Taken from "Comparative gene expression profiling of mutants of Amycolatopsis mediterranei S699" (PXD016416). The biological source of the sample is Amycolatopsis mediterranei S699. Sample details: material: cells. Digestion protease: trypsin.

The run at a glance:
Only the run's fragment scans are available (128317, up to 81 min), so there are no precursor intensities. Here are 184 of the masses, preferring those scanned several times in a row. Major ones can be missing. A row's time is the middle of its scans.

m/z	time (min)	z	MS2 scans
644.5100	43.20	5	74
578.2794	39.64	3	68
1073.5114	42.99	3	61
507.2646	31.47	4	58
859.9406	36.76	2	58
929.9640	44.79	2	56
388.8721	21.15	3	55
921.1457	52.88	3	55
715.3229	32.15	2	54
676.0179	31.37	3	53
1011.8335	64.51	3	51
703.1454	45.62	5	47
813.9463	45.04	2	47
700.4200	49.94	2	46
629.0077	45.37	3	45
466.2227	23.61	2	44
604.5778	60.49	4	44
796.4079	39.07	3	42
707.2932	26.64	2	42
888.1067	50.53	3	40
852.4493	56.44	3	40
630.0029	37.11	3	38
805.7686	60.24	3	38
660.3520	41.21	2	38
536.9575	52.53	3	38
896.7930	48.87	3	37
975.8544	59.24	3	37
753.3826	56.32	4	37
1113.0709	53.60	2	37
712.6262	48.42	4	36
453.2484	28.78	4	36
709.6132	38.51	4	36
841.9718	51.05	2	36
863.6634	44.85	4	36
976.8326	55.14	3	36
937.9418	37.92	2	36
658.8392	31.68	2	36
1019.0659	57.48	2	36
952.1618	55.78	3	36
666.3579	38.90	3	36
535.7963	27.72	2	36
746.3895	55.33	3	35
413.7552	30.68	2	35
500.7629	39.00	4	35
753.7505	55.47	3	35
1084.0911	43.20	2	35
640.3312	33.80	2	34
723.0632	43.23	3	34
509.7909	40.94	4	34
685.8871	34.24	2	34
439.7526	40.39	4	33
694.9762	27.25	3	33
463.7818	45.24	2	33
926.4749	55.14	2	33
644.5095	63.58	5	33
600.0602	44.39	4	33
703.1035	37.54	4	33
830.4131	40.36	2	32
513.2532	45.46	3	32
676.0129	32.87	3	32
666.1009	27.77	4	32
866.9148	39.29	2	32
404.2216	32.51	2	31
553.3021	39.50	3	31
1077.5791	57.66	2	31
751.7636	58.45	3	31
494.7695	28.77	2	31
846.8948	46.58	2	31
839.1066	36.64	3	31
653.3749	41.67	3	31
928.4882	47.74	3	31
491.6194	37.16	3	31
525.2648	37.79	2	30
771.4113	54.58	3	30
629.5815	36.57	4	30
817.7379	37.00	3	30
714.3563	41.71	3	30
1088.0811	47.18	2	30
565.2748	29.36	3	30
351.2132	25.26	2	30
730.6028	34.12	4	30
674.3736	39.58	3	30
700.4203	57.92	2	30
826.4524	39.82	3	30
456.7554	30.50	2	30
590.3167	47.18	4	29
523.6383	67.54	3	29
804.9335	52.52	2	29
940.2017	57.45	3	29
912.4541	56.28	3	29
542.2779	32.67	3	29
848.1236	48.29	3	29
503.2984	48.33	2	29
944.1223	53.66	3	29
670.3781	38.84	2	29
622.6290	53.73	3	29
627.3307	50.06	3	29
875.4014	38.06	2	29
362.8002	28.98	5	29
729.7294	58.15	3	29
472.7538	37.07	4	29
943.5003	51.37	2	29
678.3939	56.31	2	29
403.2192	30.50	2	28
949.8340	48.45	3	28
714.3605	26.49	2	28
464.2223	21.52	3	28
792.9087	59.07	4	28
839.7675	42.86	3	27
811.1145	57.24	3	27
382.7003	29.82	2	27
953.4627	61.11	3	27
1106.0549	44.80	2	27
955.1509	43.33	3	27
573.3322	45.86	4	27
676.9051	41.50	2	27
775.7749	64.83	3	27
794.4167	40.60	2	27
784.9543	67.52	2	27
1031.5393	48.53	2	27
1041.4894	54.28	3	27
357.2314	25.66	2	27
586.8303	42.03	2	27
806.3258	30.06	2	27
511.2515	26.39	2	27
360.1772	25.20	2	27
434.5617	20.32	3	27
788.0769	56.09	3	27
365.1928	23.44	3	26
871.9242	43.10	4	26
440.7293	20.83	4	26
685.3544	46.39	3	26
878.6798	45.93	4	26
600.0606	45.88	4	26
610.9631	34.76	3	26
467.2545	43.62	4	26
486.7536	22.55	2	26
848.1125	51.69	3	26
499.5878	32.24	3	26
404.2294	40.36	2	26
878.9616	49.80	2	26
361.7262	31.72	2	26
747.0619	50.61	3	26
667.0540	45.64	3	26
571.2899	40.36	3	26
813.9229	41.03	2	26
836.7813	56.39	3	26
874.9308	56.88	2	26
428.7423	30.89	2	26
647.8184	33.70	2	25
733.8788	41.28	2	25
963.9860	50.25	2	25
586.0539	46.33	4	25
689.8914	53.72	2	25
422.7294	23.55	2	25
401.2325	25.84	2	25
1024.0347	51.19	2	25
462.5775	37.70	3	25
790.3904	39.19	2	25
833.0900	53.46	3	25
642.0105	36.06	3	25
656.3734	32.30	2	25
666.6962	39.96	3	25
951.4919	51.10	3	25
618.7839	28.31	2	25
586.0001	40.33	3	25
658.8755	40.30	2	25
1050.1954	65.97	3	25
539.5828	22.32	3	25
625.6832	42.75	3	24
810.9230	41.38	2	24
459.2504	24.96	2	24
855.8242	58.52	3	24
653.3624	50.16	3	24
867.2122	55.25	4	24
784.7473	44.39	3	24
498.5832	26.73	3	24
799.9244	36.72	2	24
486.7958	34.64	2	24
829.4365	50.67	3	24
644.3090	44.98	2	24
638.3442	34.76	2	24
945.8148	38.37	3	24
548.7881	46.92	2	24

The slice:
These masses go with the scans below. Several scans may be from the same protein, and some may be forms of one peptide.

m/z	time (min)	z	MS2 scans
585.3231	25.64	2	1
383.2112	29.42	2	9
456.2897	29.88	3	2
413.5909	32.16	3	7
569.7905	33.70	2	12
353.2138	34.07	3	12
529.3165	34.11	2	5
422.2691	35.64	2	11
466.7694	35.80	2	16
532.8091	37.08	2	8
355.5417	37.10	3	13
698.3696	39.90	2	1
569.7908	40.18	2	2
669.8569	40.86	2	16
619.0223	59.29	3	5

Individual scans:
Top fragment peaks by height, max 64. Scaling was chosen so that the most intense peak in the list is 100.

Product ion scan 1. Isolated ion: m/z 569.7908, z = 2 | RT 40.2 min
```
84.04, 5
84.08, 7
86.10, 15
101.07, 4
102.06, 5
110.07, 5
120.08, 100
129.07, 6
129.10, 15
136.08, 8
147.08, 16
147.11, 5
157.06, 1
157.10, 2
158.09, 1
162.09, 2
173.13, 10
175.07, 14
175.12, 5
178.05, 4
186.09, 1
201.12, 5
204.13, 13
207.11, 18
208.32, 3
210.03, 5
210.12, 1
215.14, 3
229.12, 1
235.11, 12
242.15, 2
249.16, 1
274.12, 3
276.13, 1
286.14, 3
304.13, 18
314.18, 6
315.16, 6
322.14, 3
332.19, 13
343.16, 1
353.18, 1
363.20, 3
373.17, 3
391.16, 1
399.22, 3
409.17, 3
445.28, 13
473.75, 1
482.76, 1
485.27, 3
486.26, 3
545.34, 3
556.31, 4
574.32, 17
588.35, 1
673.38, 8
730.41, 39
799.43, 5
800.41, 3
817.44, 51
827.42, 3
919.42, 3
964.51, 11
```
Proposed sequence: SSFSGVELQGK (firm, 99%)
Peaks accounted for: 84.04 = imm. E-H2O, 84.08 = imm. K-NH3, 86.10 = imm. L/I, 101.07 = imm. Q, 102.06 = imm. E, 120.08 = imm. F, 129.10 = y1-H2O, 147.08 = a2, 147.11 = y1, 157.06 = b2-H2O, 157.10 = internal GV, 158.09 = internal QG-CO, 175.07 = b2, 186.09 = internal QG, 201.12 = internal VE-CO, 204.13 = y2, 207.11 = internal SF-CO, 229.12 = internal VE, 235.11 = internal SF, 242.15 = internal LQ, 286.14 = internal GVE, 304.13 = b3-H2O, 314.18 = y3-H2O, 315.16 = y3-NH3, 322.14 = b3, 332.19 = y3, 373.17 = internal SGVE, 391.16 = b4-H2O, 399.22 = internal GVEL, 409.17 = b4, 445.28 = y4, 473.75 = y9-H2O++, 482.76 = y9++, 556.31 = y5-H2O, 574.32 = y5, 673.38 = y6, 730.41 = y7, 799.43 = y8-H2O, 800.41 = y8-NH3, 817.44 = y8, 964.51 = y9

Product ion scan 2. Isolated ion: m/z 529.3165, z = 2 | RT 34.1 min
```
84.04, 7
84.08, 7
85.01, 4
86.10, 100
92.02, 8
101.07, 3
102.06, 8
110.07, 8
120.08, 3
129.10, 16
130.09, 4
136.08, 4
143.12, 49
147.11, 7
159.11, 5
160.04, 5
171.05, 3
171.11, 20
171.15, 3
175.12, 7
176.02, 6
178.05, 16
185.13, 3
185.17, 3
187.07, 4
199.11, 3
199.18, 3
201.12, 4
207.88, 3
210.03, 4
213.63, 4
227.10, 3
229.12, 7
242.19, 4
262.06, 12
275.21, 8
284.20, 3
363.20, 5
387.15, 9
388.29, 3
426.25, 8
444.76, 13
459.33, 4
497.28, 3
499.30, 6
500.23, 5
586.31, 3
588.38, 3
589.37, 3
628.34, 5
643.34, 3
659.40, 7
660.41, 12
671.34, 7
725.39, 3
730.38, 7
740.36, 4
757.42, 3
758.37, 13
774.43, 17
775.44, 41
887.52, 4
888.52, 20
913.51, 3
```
Proposed sequence: GLIDAEALKK (firm, 99%)
Peaks accounted for: 84.04 = imm. E-H2O, 84.08 = imm. K-NH3, 86.10 = imm. L/I, 102.06 = imm. E, 129.10 = y1-H2O, 130.09 = y1-NH3, 143.12 = a2, 147.11 = y1, 171.11 = b2, 185.13 = internal AL, 187.07 = internal DA, 201.12 = internal ID-CO, 229.12 = internal ID, 242.19 = internal LK, 275.21 = y2, 284.20 = b3, 387.15 = internal DAEA, 388.29 = y3, 459.33 = y4, 659.40 = y6, 774.43 = y7, 887.52 = y8

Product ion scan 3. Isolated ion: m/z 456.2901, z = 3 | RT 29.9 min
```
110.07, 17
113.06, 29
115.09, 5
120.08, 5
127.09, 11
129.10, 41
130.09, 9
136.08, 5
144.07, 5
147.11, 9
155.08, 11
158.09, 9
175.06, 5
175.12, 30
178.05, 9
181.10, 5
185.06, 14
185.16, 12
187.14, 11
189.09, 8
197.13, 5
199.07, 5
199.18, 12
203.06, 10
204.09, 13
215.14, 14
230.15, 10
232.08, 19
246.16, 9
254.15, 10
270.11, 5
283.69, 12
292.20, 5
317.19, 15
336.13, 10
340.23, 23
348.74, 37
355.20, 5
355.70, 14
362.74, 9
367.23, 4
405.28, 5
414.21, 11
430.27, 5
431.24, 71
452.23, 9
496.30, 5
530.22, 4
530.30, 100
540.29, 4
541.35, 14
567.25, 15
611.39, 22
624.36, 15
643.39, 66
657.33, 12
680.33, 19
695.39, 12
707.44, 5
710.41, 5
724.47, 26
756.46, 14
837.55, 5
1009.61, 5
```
Proposed sequence: KTKPGVIIVNAAR (firm, 99%)
Peaks accounted for: 127.09 = internal PG-CO, 155.08 = internal PG, 158.09 = y1-NH3, 175.12 = y1, 230.15 = b2, 246.16 = y2, 254.15 = internal PGV, 317.19 = y3, 362.74 = b7++, 367.23 = internal PGVI, 414.21 = y4-NH3, 431.24 = y4, 530.30 = y5, 611.39 = b6, 643.39 = y6, 707.44 = b7-NH3, 724.47 = b7, 756.46 = y7, 837.55 = b8, 1009.61 = y10

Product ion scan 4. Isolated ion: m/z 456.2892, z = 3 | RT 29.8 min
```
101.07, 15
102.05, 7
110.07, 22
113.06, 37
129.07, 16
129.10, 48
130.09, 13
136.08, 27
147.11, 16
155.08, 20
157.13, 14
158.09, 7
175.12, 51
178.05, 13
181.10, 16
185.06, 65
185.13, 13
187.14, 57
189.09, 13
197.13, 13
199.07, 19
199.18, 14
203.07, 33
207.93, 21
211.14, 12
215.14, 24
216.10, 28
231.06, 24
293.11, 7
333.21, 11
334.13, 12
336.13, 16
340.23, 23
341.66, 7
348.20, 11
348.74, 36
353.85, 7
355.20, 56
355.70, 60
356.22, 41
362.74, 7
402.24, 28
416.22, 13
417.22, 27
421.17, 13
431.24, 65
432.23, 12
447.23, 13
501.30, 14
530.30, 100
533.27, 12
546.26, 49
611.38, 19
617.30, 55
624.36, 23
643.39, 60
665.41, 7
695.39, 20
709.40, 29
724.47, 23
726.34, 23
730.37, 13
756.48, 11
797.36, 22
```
The same precursor as scan 3 and at about the same time. Recurring here: scan 3's b6, b7, b7++, y1, y4, y5, y6 and y7.
Proposed sequence: KTKPGVIIVNAAR (good, 90%)
Peaks accounted for: 158.09 = y1-NH3, 175.12 = y1, 340.23 = b3-H2O, 362.74 = b7++, 431.24 = y4, 530.30 = y5, 611.38 = b6, 643.39 = y6, 724.47 = b7, 756.48 = y7

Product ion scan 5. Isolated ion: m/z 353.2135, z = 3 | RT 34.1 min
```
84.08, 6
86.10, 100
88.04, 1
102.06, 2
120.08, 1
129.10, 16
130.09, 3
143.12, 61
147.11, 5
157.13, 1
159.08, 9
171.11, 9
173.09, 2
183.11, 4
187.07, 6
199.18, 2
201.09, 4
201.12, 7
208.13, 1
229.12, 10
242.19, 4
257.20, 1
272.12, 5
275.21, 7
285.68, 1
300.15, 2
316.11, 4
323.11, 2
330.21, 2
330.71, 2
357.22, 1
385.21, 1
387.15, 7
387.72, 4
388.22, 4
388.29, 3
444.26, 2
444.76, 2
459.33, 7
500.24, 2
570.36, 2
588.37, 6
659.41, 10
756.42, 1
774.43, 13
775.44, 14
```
The same neutral mass as scan 2, in a different charge state and at about the same time. Recurring here: scan 2's b2, y1, y2, y3, y4, y6 and y7.
Proposed sequence: GLIDAEALKK (firm, 99%)
Peaks accounted for: 84.08 = imm. K-NH3, 86.10 = imm. L/I, 88.04 = imm. D, 102.06 = imm. E, 129.10 = y1-H2O, 130.09 = y1-NH3, 143.12 = a2, 147.11 = y1, 159.08 = internal DA-CO, 171.11 = b2, 173.09 = internal AE-CO, 187.07 = internal DA, 201.09 = internal AE, 201.12 = internal ID-CO, 229.12 = internal ID, 242.19 = internal LK, 257.20 = y2-H2O, 272.12 = internal AEA, 275.21 = y2, 285.68 = y5-H2O++, 300.15 = internal IDA, 316.11 = internal DAE, 330.21 = y6++, 385.21 = internal AEAL, 387.15 = internal DAEA, 387.72 = y7++, 388.29 = y3, 444.26 = y8++, 459.33 = y4, 570.36 = y5-H2O, 588.37 = y5, 659.41 = y6, 756.42 = y7-H2O, 774.43 = y7

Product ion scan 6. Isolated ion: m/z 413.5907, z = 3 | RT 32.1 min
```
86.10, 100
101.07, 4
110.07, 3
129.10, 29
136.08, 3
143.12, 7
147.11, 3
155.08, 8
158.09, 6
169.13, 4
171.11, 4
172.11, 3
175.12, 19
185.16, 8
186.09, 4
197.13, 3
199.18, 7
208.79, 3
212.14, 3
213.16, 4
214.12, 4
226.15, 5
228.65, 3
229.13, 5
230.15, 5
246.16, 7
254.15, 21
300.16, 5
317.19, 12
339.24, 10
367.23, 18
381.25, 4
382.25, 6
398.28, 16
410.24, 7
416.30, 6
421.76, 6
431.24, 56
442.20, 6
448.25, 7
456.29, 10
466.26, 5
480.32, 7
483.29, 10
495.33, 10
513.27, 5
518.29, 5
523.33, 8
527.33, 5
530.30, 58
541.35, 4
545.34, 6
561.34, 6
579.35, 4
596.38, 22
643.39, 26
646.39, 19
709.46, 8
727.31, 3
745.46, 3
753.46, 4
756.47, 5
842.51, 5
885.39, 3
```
Compared with scan 4, this peptide measures about 128.10 Da lighter. Shared peaks include that scan's y1, y4, y5, y6 and y7. Moved by the same mass: scan 4's b6 to 483.29 (b5 here), b7 to 596.38 (b6 here).
Proposed sequence: TKPGVIIVNAAR (good, 95%)
Peaks accounted for: 86.10 = imm. L/I, 155.08 = internal PG, 158.09 = y1-NH3, 175.12 = y1, 185.16 = internal VI-CO, 186.09 = internal NA, 212.14 = b2-H2O, 213.16 = internal VI, 214.12 = internal VN, 226.15 = internal KP, 229.13 = y2-NH3, 230.15 = b2, 246.16 = y2, 254.15 = internal PGV, 317.19 = y3, 367.23 = internal PGVI, 382.25 = internal KPGV, 431.24 = y4, 466.26 = b5-NH3, 480.32 = internal PGVII, 483.29 = b5, 513.27 = y5-NH3, 530.30 = y5, 579.35 = b6-NH3, 596.38 = b6, 643.39 = y6, 709.46 = b7, 756.47 = y7
Likely also present: KLGVPVTELRK, 3+, precursor 413.93. Ions: 147.11 = y1, 398.28 = b4, 416.30 = y3, 495.33 = b5, 545.34 = y4, 646.39 = y5, 745.46 = y6, 842.51 = y7

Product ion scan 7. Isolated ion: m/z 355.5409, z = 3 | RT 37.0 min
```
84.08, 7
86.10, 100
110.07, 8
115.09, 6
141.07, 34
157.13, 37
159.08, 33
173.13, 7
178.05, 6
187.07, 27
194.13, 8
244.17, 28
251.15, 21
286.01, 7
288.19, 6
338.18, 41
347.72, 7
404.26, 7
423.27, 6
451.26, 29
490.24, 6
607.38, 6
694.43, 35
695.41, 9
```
Proposed sequence: ADAISIHLPK (firm, 99%)
Peaks accounted for: 84.08 = imm. K-NH3, 86.10 = imm. L/I, 110.07 = imm. H, 159.08 = a2, 187.07 = b2, 244.17 = y2, 251.15 = internal IH, 338.18 = internal SIH, 347.72 = y6++, 404.26 = y7++, 451.26 = internal ISIH, 607.38 = y5, 694.43 = y6

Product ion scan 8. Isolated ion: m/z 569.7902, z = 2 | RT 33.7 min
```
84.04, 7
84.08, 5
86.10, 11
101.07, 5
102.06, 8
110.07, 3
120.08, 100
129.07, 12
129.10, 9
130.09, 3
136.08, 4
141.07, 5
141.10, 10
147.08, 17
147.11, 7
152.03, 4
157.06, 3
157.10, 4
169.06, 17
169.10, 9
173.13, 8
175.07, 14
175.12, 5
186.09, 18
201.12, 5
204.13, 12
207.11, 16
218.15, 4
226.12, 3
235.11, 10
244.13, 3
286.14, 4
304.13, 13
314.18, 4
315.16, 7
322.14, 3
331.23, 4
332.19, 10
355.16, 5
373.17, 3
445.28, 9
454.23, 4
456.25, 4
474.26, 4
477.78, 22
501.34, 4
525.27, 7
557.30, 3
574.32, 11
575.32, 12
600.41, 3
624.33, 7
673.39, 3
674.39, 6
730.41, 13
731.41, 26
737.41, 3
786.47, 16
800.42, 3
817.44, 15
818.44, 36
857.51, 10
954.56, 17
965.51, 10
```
Same precursor as scan 1, but 7 min earlier. The peaks in common include scan 1's y1, y2, y3, y4, y5, y6, y7 and y8.
Proposed sequence: SSFSGVELQGK (firm, 99%)
Peaks accounted for: 84.04 = imm. E-H2O, 84.08 = imm. K-NH3, 86.10 = imm. L/I, 101.07 = imm. Q, 102.06 = imm. E, 120.08 = imm. F, 129.10 = y1-H2O, 130.09 = y1-NH3, 147.08 = a2, 147.11 = y1, 157.06 = b2-H2O, 157.10 = internal GV, 175.07 = b2, 204.13 = y2, 207.11 = internal SF-CO, 226.12 = internal SGV-H2O, 235.11 = internal SF, 244.13 = internal SGV, 286.14 = internal GVE, 304.13 = b3-H2O, 314.18 = y3-H2O, 315.16 = y3-NH3, 322.14 = b3, 332.19 = y3, 373.17 = internal SGVE, 445.28 = y4, 574.32 = y5, 673.39 = y6, 730.41 = y7, 817.44 = y8
Likely also present: GQPAGEVAVLAK, 2+, precursor 570.32. Ions: 186.09 = b2, 218.15 = y2, 331.23 = y3, 501.34 = y5, 600.41 = y6, 786.47 = y8, 857.51 = y9, 954.56 = y10

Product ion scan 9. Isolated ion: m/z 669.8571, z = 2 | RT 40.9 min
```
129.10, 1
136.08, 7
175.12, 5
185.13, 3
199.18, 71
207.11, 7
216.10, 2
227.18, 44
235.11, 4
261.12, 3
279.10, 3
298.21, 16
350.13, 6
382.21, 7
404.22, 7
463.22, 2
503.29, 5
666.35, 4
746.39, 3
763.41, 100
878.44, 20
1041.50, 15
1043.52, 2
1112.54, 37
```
Proposed sequence: LIAYDPYVSAAR (firm, 99%)
Peaks accounted for: 136.08 = imm. Y, 175.12 = y1, 185.13 = internal IA, 199.18 = a2, 207.11 = internal AY-CO, 227.18 = b2, 235.11 = internal AY, 261.12 = internal PY, 279.10 = internal YD, 298.21 = b3, 350.13 = internal AYD, 382.21 = y7++, 404.22 = y4, 463.22 = internal IAYD, 503.29 = y5, 666.35 = y6, 763.41 = y7, 878.44 = y8, 1041.50 = y9, 1112.54 = y10

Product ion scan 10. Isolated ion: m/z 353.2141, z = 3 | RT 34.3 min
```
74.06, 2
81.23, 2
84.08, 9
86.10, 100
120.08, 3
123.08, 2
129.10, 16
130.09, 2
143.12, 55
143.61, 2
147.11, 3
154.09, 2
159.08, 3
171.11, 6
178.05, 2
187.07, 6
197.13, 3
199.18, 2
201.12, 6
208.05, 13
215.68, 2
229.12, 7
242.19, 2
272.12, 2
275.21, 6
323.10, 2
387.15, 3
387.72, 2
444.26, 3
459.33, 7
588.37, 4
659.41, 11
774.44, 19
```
Same precursor as scan 5 and at about the same time. Shared peaks include that scan's y1, y2, y4, y5, y6, y7, y7++ and y8++.
Proposed sequence: GLIDAEALKK (firm, 99%)
Peaks accounted for: 74.06 = y1++, 84.08 = imm. K-NH3, 86.10 = imm. L/I, 129.10 = y1-H2O, 130.09 = y1-NH3, 143.12 = a2, 147.11 = y1, 159.08 = internal DA-CO, 171.11 = b2, 187.07 = internal DA, 201.12 = internal ID-CO, 229.12 = internal ID, 242.19 = internal LK, 272.12 = internal AEA, 275.21 = y2, 387.15 = internal DAEA, 387.72 = y7++, 444.26 = y8++, 459.33 = y4, 588.37 = y5, 659.41 = y6, 774.44 = y7

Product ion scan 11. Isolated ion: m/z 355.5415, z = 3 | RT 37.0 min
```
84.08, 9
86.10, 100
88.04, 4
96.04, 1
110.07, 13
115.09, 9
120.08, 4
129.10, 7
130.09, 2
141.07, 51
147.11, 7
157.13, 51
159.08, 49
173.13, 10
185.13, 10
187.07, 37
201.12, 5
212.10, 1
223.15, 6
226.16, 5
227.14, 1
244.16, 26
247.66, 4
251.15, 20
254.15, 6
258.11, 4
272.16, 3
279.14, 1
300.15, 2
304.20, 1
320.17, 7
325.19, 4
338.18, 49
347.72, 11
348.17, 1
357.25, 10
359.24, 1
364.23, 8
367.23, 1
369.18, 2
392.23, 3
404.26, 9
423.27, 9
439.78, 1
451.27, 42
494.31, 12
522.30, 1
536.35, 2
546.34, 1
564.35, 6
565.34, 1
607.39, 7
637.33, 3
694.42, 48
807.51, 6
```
Same precursor as scan 7 and at about the same time. Shared peaks include scan 7's b2, y2, y5, y6, y6++ and y7++.
Proposed sequence: ADAISIHLPK (firm, 99%)
Peaks accounted for: 84.08 = imm. K-NH3, 86.10 = imm. L/I, 88.04 = imm. D, 110.07 = imm. H, 129.10 = y1-H2O, 130.09 = y1-NH3, 147.11 = y1, 157.13 = internal AI-CO, 159.08 = a2, 173.13 = internal IS-CO, 185.13 = internal AI, 187.07 = b2, 201.12 = internal IS, 223.15 = internal IH-CO, 226.16 = y2-H2O, 227.14 = y2-NH3, 244.16 = y2, 247.66 = y4++, 251.15 = internal IH, 254.15 = internal AIS-H2O, 258.11 = b3, 272.16 = internal AIS, 300.15 = internal DAI, 304.20 = y5++, 320.17 = internal SIH-H2O, 338.18 = internal SIH, 347.72 = y6++, 357.25 = y3, 364.23 = internal IHL, 404.26 = y7++, 439.78 = y8++, 451.27 = internal ISIH, 494.31 = y4, 607.39 = y5, 694.42 = y6, 807.51 = y7

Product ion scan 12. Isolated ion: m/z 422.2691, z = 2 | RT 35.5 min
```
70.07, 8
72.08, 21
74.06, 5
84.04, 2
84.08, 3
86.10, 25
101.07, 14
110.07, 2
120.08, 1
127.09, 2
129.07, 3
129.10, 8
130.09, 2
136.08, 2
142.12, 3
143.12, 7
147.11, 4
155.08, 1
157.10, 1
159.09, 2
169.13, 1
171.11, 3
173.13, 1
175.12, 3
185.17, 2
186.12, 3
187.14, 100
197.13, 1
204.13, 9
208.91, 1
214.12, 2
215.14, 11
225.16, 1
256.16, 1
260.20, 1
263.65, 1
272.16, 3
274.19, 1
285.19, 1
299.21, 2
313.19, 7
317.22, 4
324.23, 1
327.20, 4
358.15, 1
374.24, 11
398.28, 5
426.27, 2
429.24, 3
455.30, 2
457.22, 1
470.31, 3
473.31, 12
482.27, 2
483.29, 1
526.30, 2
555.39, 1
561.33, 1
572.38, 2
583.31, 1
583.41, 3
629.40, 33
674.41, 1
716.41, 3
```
Proposed sequence: TIGVVGLGK (firm, 99%)
Peaks accounted for: 72.08 = imm. V, 74.06 = a1, 84.08 = imm. K-NH3, 86.10 = imm. L/I, 129.10 = y1-H2O, 130.09 = y1-NH3, 143.12 = internal IG-CO, 147.11 = y1, 157.10 = internal GV, 171.11 = internal IG, 186.12 = y2-H2O, 187.14 = a2, 197.13 = b2-H2O, 204.13 = y2, 215.14 = b2, 256.16 = internal GVV, 272.16 = b3, 299.21 = y3-H2O, 313.19 = internal GVVG, 317.22 = y3, 327.20 = internal VGLG, 374.24 = y4, 473.31 = y5, 572.38 = y6, 629.40 = y7

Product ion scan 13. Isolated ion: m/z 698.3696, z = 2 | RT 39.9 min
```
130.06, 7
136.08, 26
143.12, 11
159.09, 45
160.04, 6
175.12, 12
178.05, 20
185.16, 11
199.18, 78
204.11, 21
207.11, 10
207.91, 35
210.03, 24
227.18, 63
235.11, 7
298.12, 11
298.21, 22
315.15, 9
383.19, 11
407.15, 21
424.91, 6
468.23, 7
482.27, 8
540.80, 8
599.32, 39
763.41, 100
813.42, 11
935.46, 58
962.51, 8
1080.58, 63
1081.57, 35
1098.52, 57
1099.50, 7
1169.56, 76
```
Proposed sequence: LIAYD[+57.0215]PYVSAAR (tentative, 40%)
Peaks accounted for: 136.08 = imm. Y, 175.12 = y1, 199.18 = a2, 207.11 = internal AY-CO, 227.18 = b2, 235.11 = internal AY, 298.21 = b3, 407.15 = internal AYD[+57.0215], 468.23 = y8++, 763.41 = y7, 935.46 = y8, 1098.52 = y9, 1169.56 = y10

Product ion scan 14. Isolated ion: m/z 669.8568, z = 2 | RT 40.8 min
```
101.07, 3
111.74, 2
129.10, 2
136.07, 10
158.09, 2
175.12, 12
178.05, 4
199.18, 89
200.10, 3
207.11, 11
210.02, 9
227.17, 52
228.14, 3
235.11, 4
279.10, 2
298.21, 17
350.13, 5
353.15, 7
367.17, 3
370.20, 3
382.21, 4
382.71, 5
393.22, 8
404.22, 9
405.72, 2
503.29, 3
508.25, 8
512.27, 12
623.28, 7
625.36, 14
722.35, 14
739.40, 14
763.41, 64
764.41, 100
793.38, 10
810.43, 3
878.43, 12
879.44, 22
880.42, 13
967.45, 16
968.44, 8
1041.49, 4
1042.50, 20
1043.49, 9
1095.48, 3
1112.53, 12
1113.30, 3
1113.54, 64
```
The same precursor as scan 9 and at about the same time. The peaks in common include that scan's y1, y4, y5, y7, y7++, y8, y9 and y10.
Proposed sequence: LIAYDPYVSAAR (firm, 99%)
Peaks accounted for: 136.07 = imm. Y, 158.09 = y1-NH3, 175.12 = y1, 199.18 = a2, 207.11 = internal AY-CO, 227.17 = b2, 235.11 = internal AY, 279.10 = internal YD, 298.21 = b3, 350.13 = internal AYD, 382.21 = y7++, 404.22 = y4, 503.29 = y5, 763.41 = y7, 878.43 = y8, 1041.49 = y9, 1112.53 = y10

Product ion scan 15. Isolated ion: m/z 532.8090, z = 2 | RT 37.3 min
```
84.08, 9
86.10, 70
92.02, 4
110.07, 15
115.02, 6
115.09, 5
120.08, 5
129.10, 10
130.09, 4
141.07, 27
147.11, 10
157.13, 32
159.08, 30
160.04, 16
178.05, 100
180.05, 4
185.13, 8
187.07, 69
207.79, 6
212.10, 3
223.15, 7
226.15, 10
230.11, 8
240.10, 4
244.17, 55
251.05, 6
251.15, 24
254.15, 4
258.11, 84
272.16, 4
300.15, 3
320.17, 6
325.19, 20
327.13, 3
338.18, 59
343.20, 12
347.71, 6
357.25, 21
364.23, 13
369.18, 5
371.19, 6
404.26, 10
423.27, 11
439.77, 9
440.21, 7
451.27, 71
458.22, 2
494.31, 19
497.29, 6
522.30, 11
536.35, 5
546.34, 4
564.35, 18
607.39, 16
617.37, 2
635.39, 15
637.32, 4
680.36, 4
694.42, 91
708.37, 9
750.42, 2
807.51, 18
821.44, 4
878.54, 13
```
Same neutral mass as scan 11, in a different charge state and at about the same time. Shared peaks include that scan's y3, y4, y5, y6, y6++, y7, y7++ and y8++.
Proposed sequence: ADAISIHLPK (firm, 99%)
Peaks accounted for: 84.08 = imm. K-NH3, 86.10 = imm. L/I, 110.07 = imm. H, 129.10 = y1-H2O, 130.09 = y1-NH3, 147.11 = y1, 157.13 = internal AI-CO, 159.08 = a2, 185.13 = internal AI, 187.07 = b2, 223.15 = internal IH-CO, 226.15 = y2-H2O, 230.11 = a3, 240.10 = b3-H2O, 244.17 = y2, 251.15 = internal IH, 254.15 = internal AIS-H2O, 258.11 = b3, 272.16 = internal AIS, 300.15 = internal DAI, 320.17 = internal SIH-H2O, 338.18 = internal SIH, 343.20 = a4, 347.71 = y6++, 357.25 = y3, 364.23 = internal IHL, 371.19 = b4, 404.26 = y7++, 439.77 = y8++, 440.21 = b5-H2O, 451.27 = internal ISIH, 458.22 = b5, 494.31 = y4, 497.29 = y9++, 607.39 = y5, 694.42 = y6, 708.37 = b7, 807.51 = y7, 821.44 = b8, 878.54 = y8

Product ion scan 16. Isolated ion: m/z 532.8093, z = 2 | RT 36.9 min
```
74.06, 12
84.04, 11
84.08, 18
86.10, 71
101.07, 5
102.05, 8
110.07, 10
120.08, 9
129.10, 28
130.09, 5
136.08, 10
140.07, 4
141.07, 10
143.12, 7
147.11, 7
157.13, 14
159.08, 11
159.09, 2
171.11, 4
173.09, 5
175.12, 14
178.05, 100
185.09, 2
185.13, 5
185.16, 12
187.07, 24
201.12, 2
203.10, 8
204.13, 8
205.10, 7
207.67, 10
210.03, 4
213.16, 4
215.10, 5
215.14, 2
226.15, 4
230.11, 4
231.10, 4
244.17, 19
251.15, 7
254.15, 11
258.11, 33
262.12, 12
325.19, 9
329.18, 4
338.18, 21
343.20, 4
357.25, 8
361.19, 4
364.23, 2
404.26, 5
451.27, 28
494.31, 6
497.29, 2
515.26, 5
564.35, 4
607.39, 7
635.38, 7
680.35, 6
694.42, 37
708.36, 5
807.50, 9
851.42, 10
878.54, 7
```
The same precursor as scan 15 and at about the same time. The peaks in common include scan 15's y3, y4, y5, y6, y7, y7++, y8 and y9++.
Proposed sequence: ADAISIHLPK (firm, 99%)
Peaks accounted for: 84.08 = imm. K-NH3, 86.10 = imm. L/I, 110.07 = imm. H, 129.10 = y1-H2O, 130.09 = y1-NH3, 147.11 = y1, 159.08 = a2, 187.07 = b2, 226.15 = y2-H2O, 230.11 = a3, 244.17 = y2, 258.11 = b3, 338.18 = internal SIH, 357.25 = y3, 364.23 = internal IHL, 404.26 = y7++, 451.27 = internal ISIH, 494.31 = y4, 497.29 = y9++, 607.39 = y5, 694.42 = y6, 708.36 = b7, 807.50 = y7, 878.54 = y8

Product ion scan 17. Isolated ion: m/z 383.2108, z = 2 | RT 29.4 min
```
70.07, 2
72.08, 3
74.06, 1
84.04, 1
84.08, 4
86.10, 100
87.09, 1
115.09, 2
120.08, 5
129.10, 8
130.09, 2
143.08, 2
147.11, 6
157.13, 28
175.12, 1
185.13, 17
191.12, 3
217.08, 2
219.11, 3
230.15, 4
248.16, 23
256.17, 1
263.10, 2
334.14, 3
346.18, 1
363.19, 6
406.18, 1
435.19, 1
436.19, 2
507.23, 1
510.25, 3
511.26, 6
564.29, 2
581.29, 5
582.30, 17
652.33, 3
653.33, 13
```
Proposed sequence: LAAFDTK (firm, 99%)
Peaks accounted for: 74.06 = imm. T, 84.08 = imm. K-NH3, 86.10 = imm. L/I, 115.09 = internal AA-CO, 120.08 = imm. F, 129.10 = y1-H2O, 130.09 = y1-NH3, 143.08 = internal AA, 147.11 = y1, 157.13 = a2, 185.13 = b2, 191.12 = internal AF-CO, 217.08 = internal DT, 219.11 = internal AF, 230.15 = y2-H2O, 248.16 = y2, 256.17 = b3, 263.10 = internal FD, 334.14 = internal AFD, 363.19 = y3, 435.19 = internal AFDT, 510.25 = y4, 581.29 = y5, 652.33 = y6

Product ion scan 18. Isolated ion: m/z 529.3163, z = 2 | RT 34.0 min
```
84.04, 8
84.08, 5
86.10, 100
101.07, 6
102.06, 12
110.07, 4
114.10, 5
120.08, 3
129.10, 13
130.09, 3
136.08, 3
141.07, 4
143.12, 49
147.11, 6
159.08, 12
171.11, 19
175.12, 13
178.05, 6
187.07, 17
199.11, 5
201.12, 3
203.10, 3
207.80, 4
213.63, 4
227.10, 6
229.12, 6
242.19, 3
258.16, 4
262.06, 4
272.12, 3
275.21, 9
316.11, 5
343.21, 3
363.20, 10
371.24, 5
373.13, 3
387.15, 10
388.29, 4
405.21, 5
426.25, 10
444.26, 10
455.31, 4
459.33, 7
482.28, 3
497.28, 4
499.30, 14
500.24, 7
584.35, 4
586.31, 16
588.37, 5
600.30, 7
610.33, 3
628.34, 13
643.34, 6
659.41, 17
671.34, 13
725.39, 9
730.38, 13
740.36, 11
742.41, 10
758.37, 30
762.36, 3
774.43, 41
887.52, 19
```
Same precursor as scan 2 and at about the same time. The peaks in common include that scan's b2, y1, y2, y3, y4, y6, y7 and y8.
Proposed sequence: GLIDAEALKK (firm, 99%)
Peaks accounted for: 84.04 = imm. E-H2O, 84.08 = imm. K-NH3, 86.10 = imm. L/I, 102.06 = imm. E, 129.10 = y1-H2O, 130.09 = y1-NH3, 143.12 = a2, 147.11 = y1, 159.08 = internal DA-CO, 171.11 = b2, 187.07 = internal DA, 201.12 = internal ID-CO, 229.12 = internal ID, 242.19 = internal LK, 272.12 = internal AEA, 275.21 = y2, 316.11 = internal DAE, 387.15 = internal DAEA, 388.29 = y3, 444.26 = y8++, 459.33 = y4, 588.37 = y5, 659.41 = y6, 774.43 = y7, 887.52 = y8

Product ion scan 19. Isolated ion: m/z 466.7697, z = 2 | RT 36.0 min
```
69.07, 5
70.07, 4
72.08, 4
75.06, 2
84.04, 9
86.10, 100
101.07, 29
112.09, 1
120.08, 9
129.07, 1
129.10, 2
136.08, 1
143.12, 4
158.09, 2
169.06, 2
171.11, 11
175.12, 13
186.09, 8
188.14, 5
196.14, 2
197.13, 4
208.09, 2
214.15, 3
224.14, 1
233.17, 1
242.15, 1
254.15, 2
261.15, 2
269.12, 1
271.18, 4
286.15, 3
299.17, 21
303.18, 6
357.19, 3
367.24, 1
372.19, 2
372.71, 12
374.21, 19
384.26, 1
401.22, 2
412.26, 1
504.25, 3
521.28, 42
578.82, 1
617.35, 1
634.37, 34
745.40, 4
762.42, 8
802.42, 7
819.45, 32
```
Proposed sequence: IGQLFAQR (firm, 99%)
Peaks accounted for: 84.04 = imm. Q-NH3, 86.10 = imm. L/I, 101.07 = imm. Q, 112.09 = imm. R-NH3, 120.08 = imm. F, 143.12 = a2, 158.09 = y1-NH3, 171.11 = b2, 175.12 = y1, 186.09 = internal GQ, 214.15 = internal QL-CO, 242.15 = internal QL, 261.15 = y4++, 271.18 = a3, 286.15 = y2-NH3, 299.17 = b3, 303.18 = y2, 357.19 = y3-NH3, 374.21 = y3, 384.26 = a4, 412.26 = b4, 504.25 = y4-NH3, 521.28 = y4, 617.35 = y5-NH3, 634.37 = y5, 745.40 = y6-NH3, 762.42 = y6, 802.42 = y7-NH3, 819.45 = y7

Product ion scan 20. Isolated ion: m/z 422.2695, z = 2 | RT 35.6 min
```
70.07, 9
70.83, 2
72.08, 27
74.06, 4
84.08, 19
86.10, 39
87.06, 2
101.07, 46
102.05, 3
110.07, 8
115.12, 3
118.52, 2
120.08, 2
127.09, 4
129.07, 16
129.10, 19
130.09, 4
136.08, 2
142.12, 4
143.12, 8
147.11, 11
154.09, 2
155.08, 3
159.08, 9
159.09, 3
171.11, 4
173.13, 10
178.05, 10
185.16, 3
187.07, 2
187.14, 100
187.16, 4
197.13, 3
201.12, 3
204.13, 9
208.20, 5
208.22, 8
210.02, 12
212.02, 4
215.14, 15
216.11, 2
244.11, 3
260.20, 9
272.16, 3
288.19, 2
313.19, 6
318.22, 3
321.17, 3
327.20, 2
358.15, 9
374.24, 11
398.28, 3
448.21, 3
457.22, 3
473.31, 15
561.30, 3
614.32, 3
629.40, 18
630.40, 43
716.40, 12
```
The same precursor as scan 12 and at about the same time. Shared peaks include scan 12's b2, b3, y1, y2, y4, y5 and y7.
Proposed sequence: TIGVVGLGK (firm, 99%)
Peaks accounted for: 72.08 = imm. V, 74.06 = a1, 84.08 = imm. K-NH3, 86.10 = imm. L/I, 129.10 = y1-H2O, 130.09 = y1-NH3, 143.12 = internal IG-CO, 147.11 = y1, 171.11 = internal IG, 187.14 = a2, 197.13 = b2-H2O, 204.13 = y2, 215.14 = b2, 272.16 = b3, 313.19 = internal GVVG, 327.20 = internal VGLG, 374.24 = y4, 473.31 = y5, 629.40 = y7

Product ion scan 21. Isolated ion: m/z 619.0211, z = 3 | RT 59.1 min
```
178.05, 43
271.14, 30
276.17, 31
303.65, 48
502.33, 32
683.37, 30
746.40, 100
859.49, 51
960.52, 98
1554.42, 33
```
Proposed sequence: AAQLGIELVTLDELLTR (good, 90%)
Peaks accounted for: 271.14 = b3, 276.17 = y2, 502.33 = y4, 683.37 = b7, 746.40 = y6, 859.49 = y7, 960.52 = y8

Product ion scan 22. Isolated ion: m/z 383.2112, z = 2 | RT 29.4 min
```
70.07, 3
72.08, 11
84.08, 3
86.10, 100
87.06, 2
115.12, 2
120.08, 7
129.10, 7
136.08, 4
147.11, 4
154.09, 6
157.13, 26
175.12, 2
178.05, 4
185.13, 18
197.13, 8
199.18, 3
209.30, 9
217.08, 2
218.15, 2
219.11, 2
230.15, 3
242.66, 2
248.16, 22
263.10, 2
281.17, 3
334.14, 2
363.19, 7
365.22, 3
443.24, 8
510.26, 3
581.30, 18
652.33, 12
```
The same precursor as scan 17 and at about the same time. The peaks in common include that scan's b2, y1, y2, y3, y4, y5 and y6.
Proposed sequence: LAAFDTK (firm, 99%)
Peaks accounted for: 84.08 = imm. K-NH3, 86.10 = imm. L/I, 120.08 = imm. F, 129.10 = y1-H2O, 147.11 = y1, 157.13 = a2, 185.13 = b2, 217.08 = internal DT, 219.11 = internal AF, 230.15 = y2-H2O, 248.16 = y2, 263.10 = internal FD, 334.14 = internal AFD, 363.19 = y3, 510.26 = y4, 581.30 = y5, 652.33 = y6

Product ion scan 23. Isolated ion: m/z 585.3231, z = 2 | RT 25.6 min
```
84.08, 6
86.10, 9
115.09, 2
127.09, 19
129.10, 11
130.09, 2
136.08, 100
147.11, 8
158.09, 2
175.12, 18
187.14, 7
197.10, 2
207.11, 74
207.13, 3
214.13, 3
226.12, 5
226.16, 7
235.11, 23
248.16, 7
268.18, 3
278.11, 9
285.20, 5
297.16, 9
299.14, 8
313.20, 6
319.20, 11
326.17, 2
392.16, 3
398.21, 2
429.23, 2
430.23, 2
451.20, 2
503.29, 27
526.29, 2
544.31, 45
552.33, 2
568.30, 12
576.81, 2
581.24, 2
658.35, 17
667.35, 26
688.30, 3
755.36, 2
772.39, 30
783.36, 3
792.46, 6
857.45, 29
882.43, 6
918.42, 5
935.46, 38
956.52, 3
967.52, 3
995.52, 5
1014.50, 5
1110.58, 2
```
Proposed sequence: [+57.0215]-RVPAADQSLR (fair, 80%)
Peaks accounted for: 86.10 = imm. L/I, 158.09 = y1-NH3, 175.12 = y1, 214.13 = b1, 285.20 = a2, 313.20 = b2, 398.21 = b7++, 429.23 = y8++, 503.29 = y4, 552.33 = b5, 576.81 = precursor-NH3++, 667.35 = b6, 857.45 = y8, 882.43 = b8, 956.52 = y9, 995.52 = b9

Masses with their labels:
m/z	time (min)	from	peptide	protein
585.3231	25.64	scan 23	[+57.0215]-RVPAADQSLR (uncertain)	D-3-phosphoglycerate dehydrogenase (A0A9R0U723), if the peptide is right
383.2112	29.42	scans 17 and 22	LAAFDTK	D-3-phosphoglycerate dehydrogenase (A0A9R0U723)
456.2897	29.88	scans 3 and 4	KTKPGVIIVNAAR	D-3-phosphoglycerate dehydrogenase (A0A9R0U723)
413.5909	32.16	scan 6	TKPGVIIVNAAR	D-3-phosphoglycerate dehydrogenase (A0A9R0U723)
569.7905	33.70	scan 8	SSFSGVELQGK	D-3-phosphoglycerate dehydrogenase (A0A9R0U723)
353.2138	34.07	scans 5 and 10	GLIDAEALKK	D-3-phosphoglycerate dehydrogenase (A0A9R0U723)
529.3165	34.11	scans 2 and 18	GLIDAEALKK	D-3-phosphoglycerate dehydrogenase (A0A9R0U723)
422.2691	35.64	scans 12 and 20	TIGVVGLGK	D-3-phosphoglycerate dehydrogenase (A0A9R0U723)
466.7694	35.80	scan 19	IGQLFAQR	D-3-phosphoglycerate dehydrogenase (A0A9R0U723)
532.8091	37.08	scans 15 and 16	ADAISIHLPK	D-3-phosphoglycerate dehydrogenase (A0A9R0U723)
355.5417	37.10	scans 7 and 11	ADAISIHLPK	D-3-phosphoglycerate dehydrogenase (A0A9R0U723)
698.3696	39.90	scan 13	LIAYD[+57.0215]PYVSAAR (only a guess)	D-3-phosphoglycerate dehydrogenase (A0A9R0U723), if the peptide is right
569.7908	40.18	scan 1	SSFSGVELQGK	D-3-phosphoglycerate dehydrogenase (A0A9R0U723)
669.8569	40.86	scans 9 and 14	LIAYDPYVSAAR	D-3-phosphoglycerate dehydrogenase (A0A9R0U723)
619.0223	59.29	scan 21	AAQLGIELVTLDELLTR	D-3-phosphoglycerate dehydrogenase (A0A9R0U723)

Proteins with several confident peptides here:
- Scans 1, 2, 3, 4, 5, 6, 7, 8, 9, 10, 11, 12, 14, 15, 16, 17, 18, 19, 20, 21 and 22: 10 peptides of D-3-phosphoglycerate dehydrogenase (RAM_08605, A0A9R0U723). These scans cover residues 135-208 and 214-235 of its 532 residues. Scans 13 and 23 may belong here too.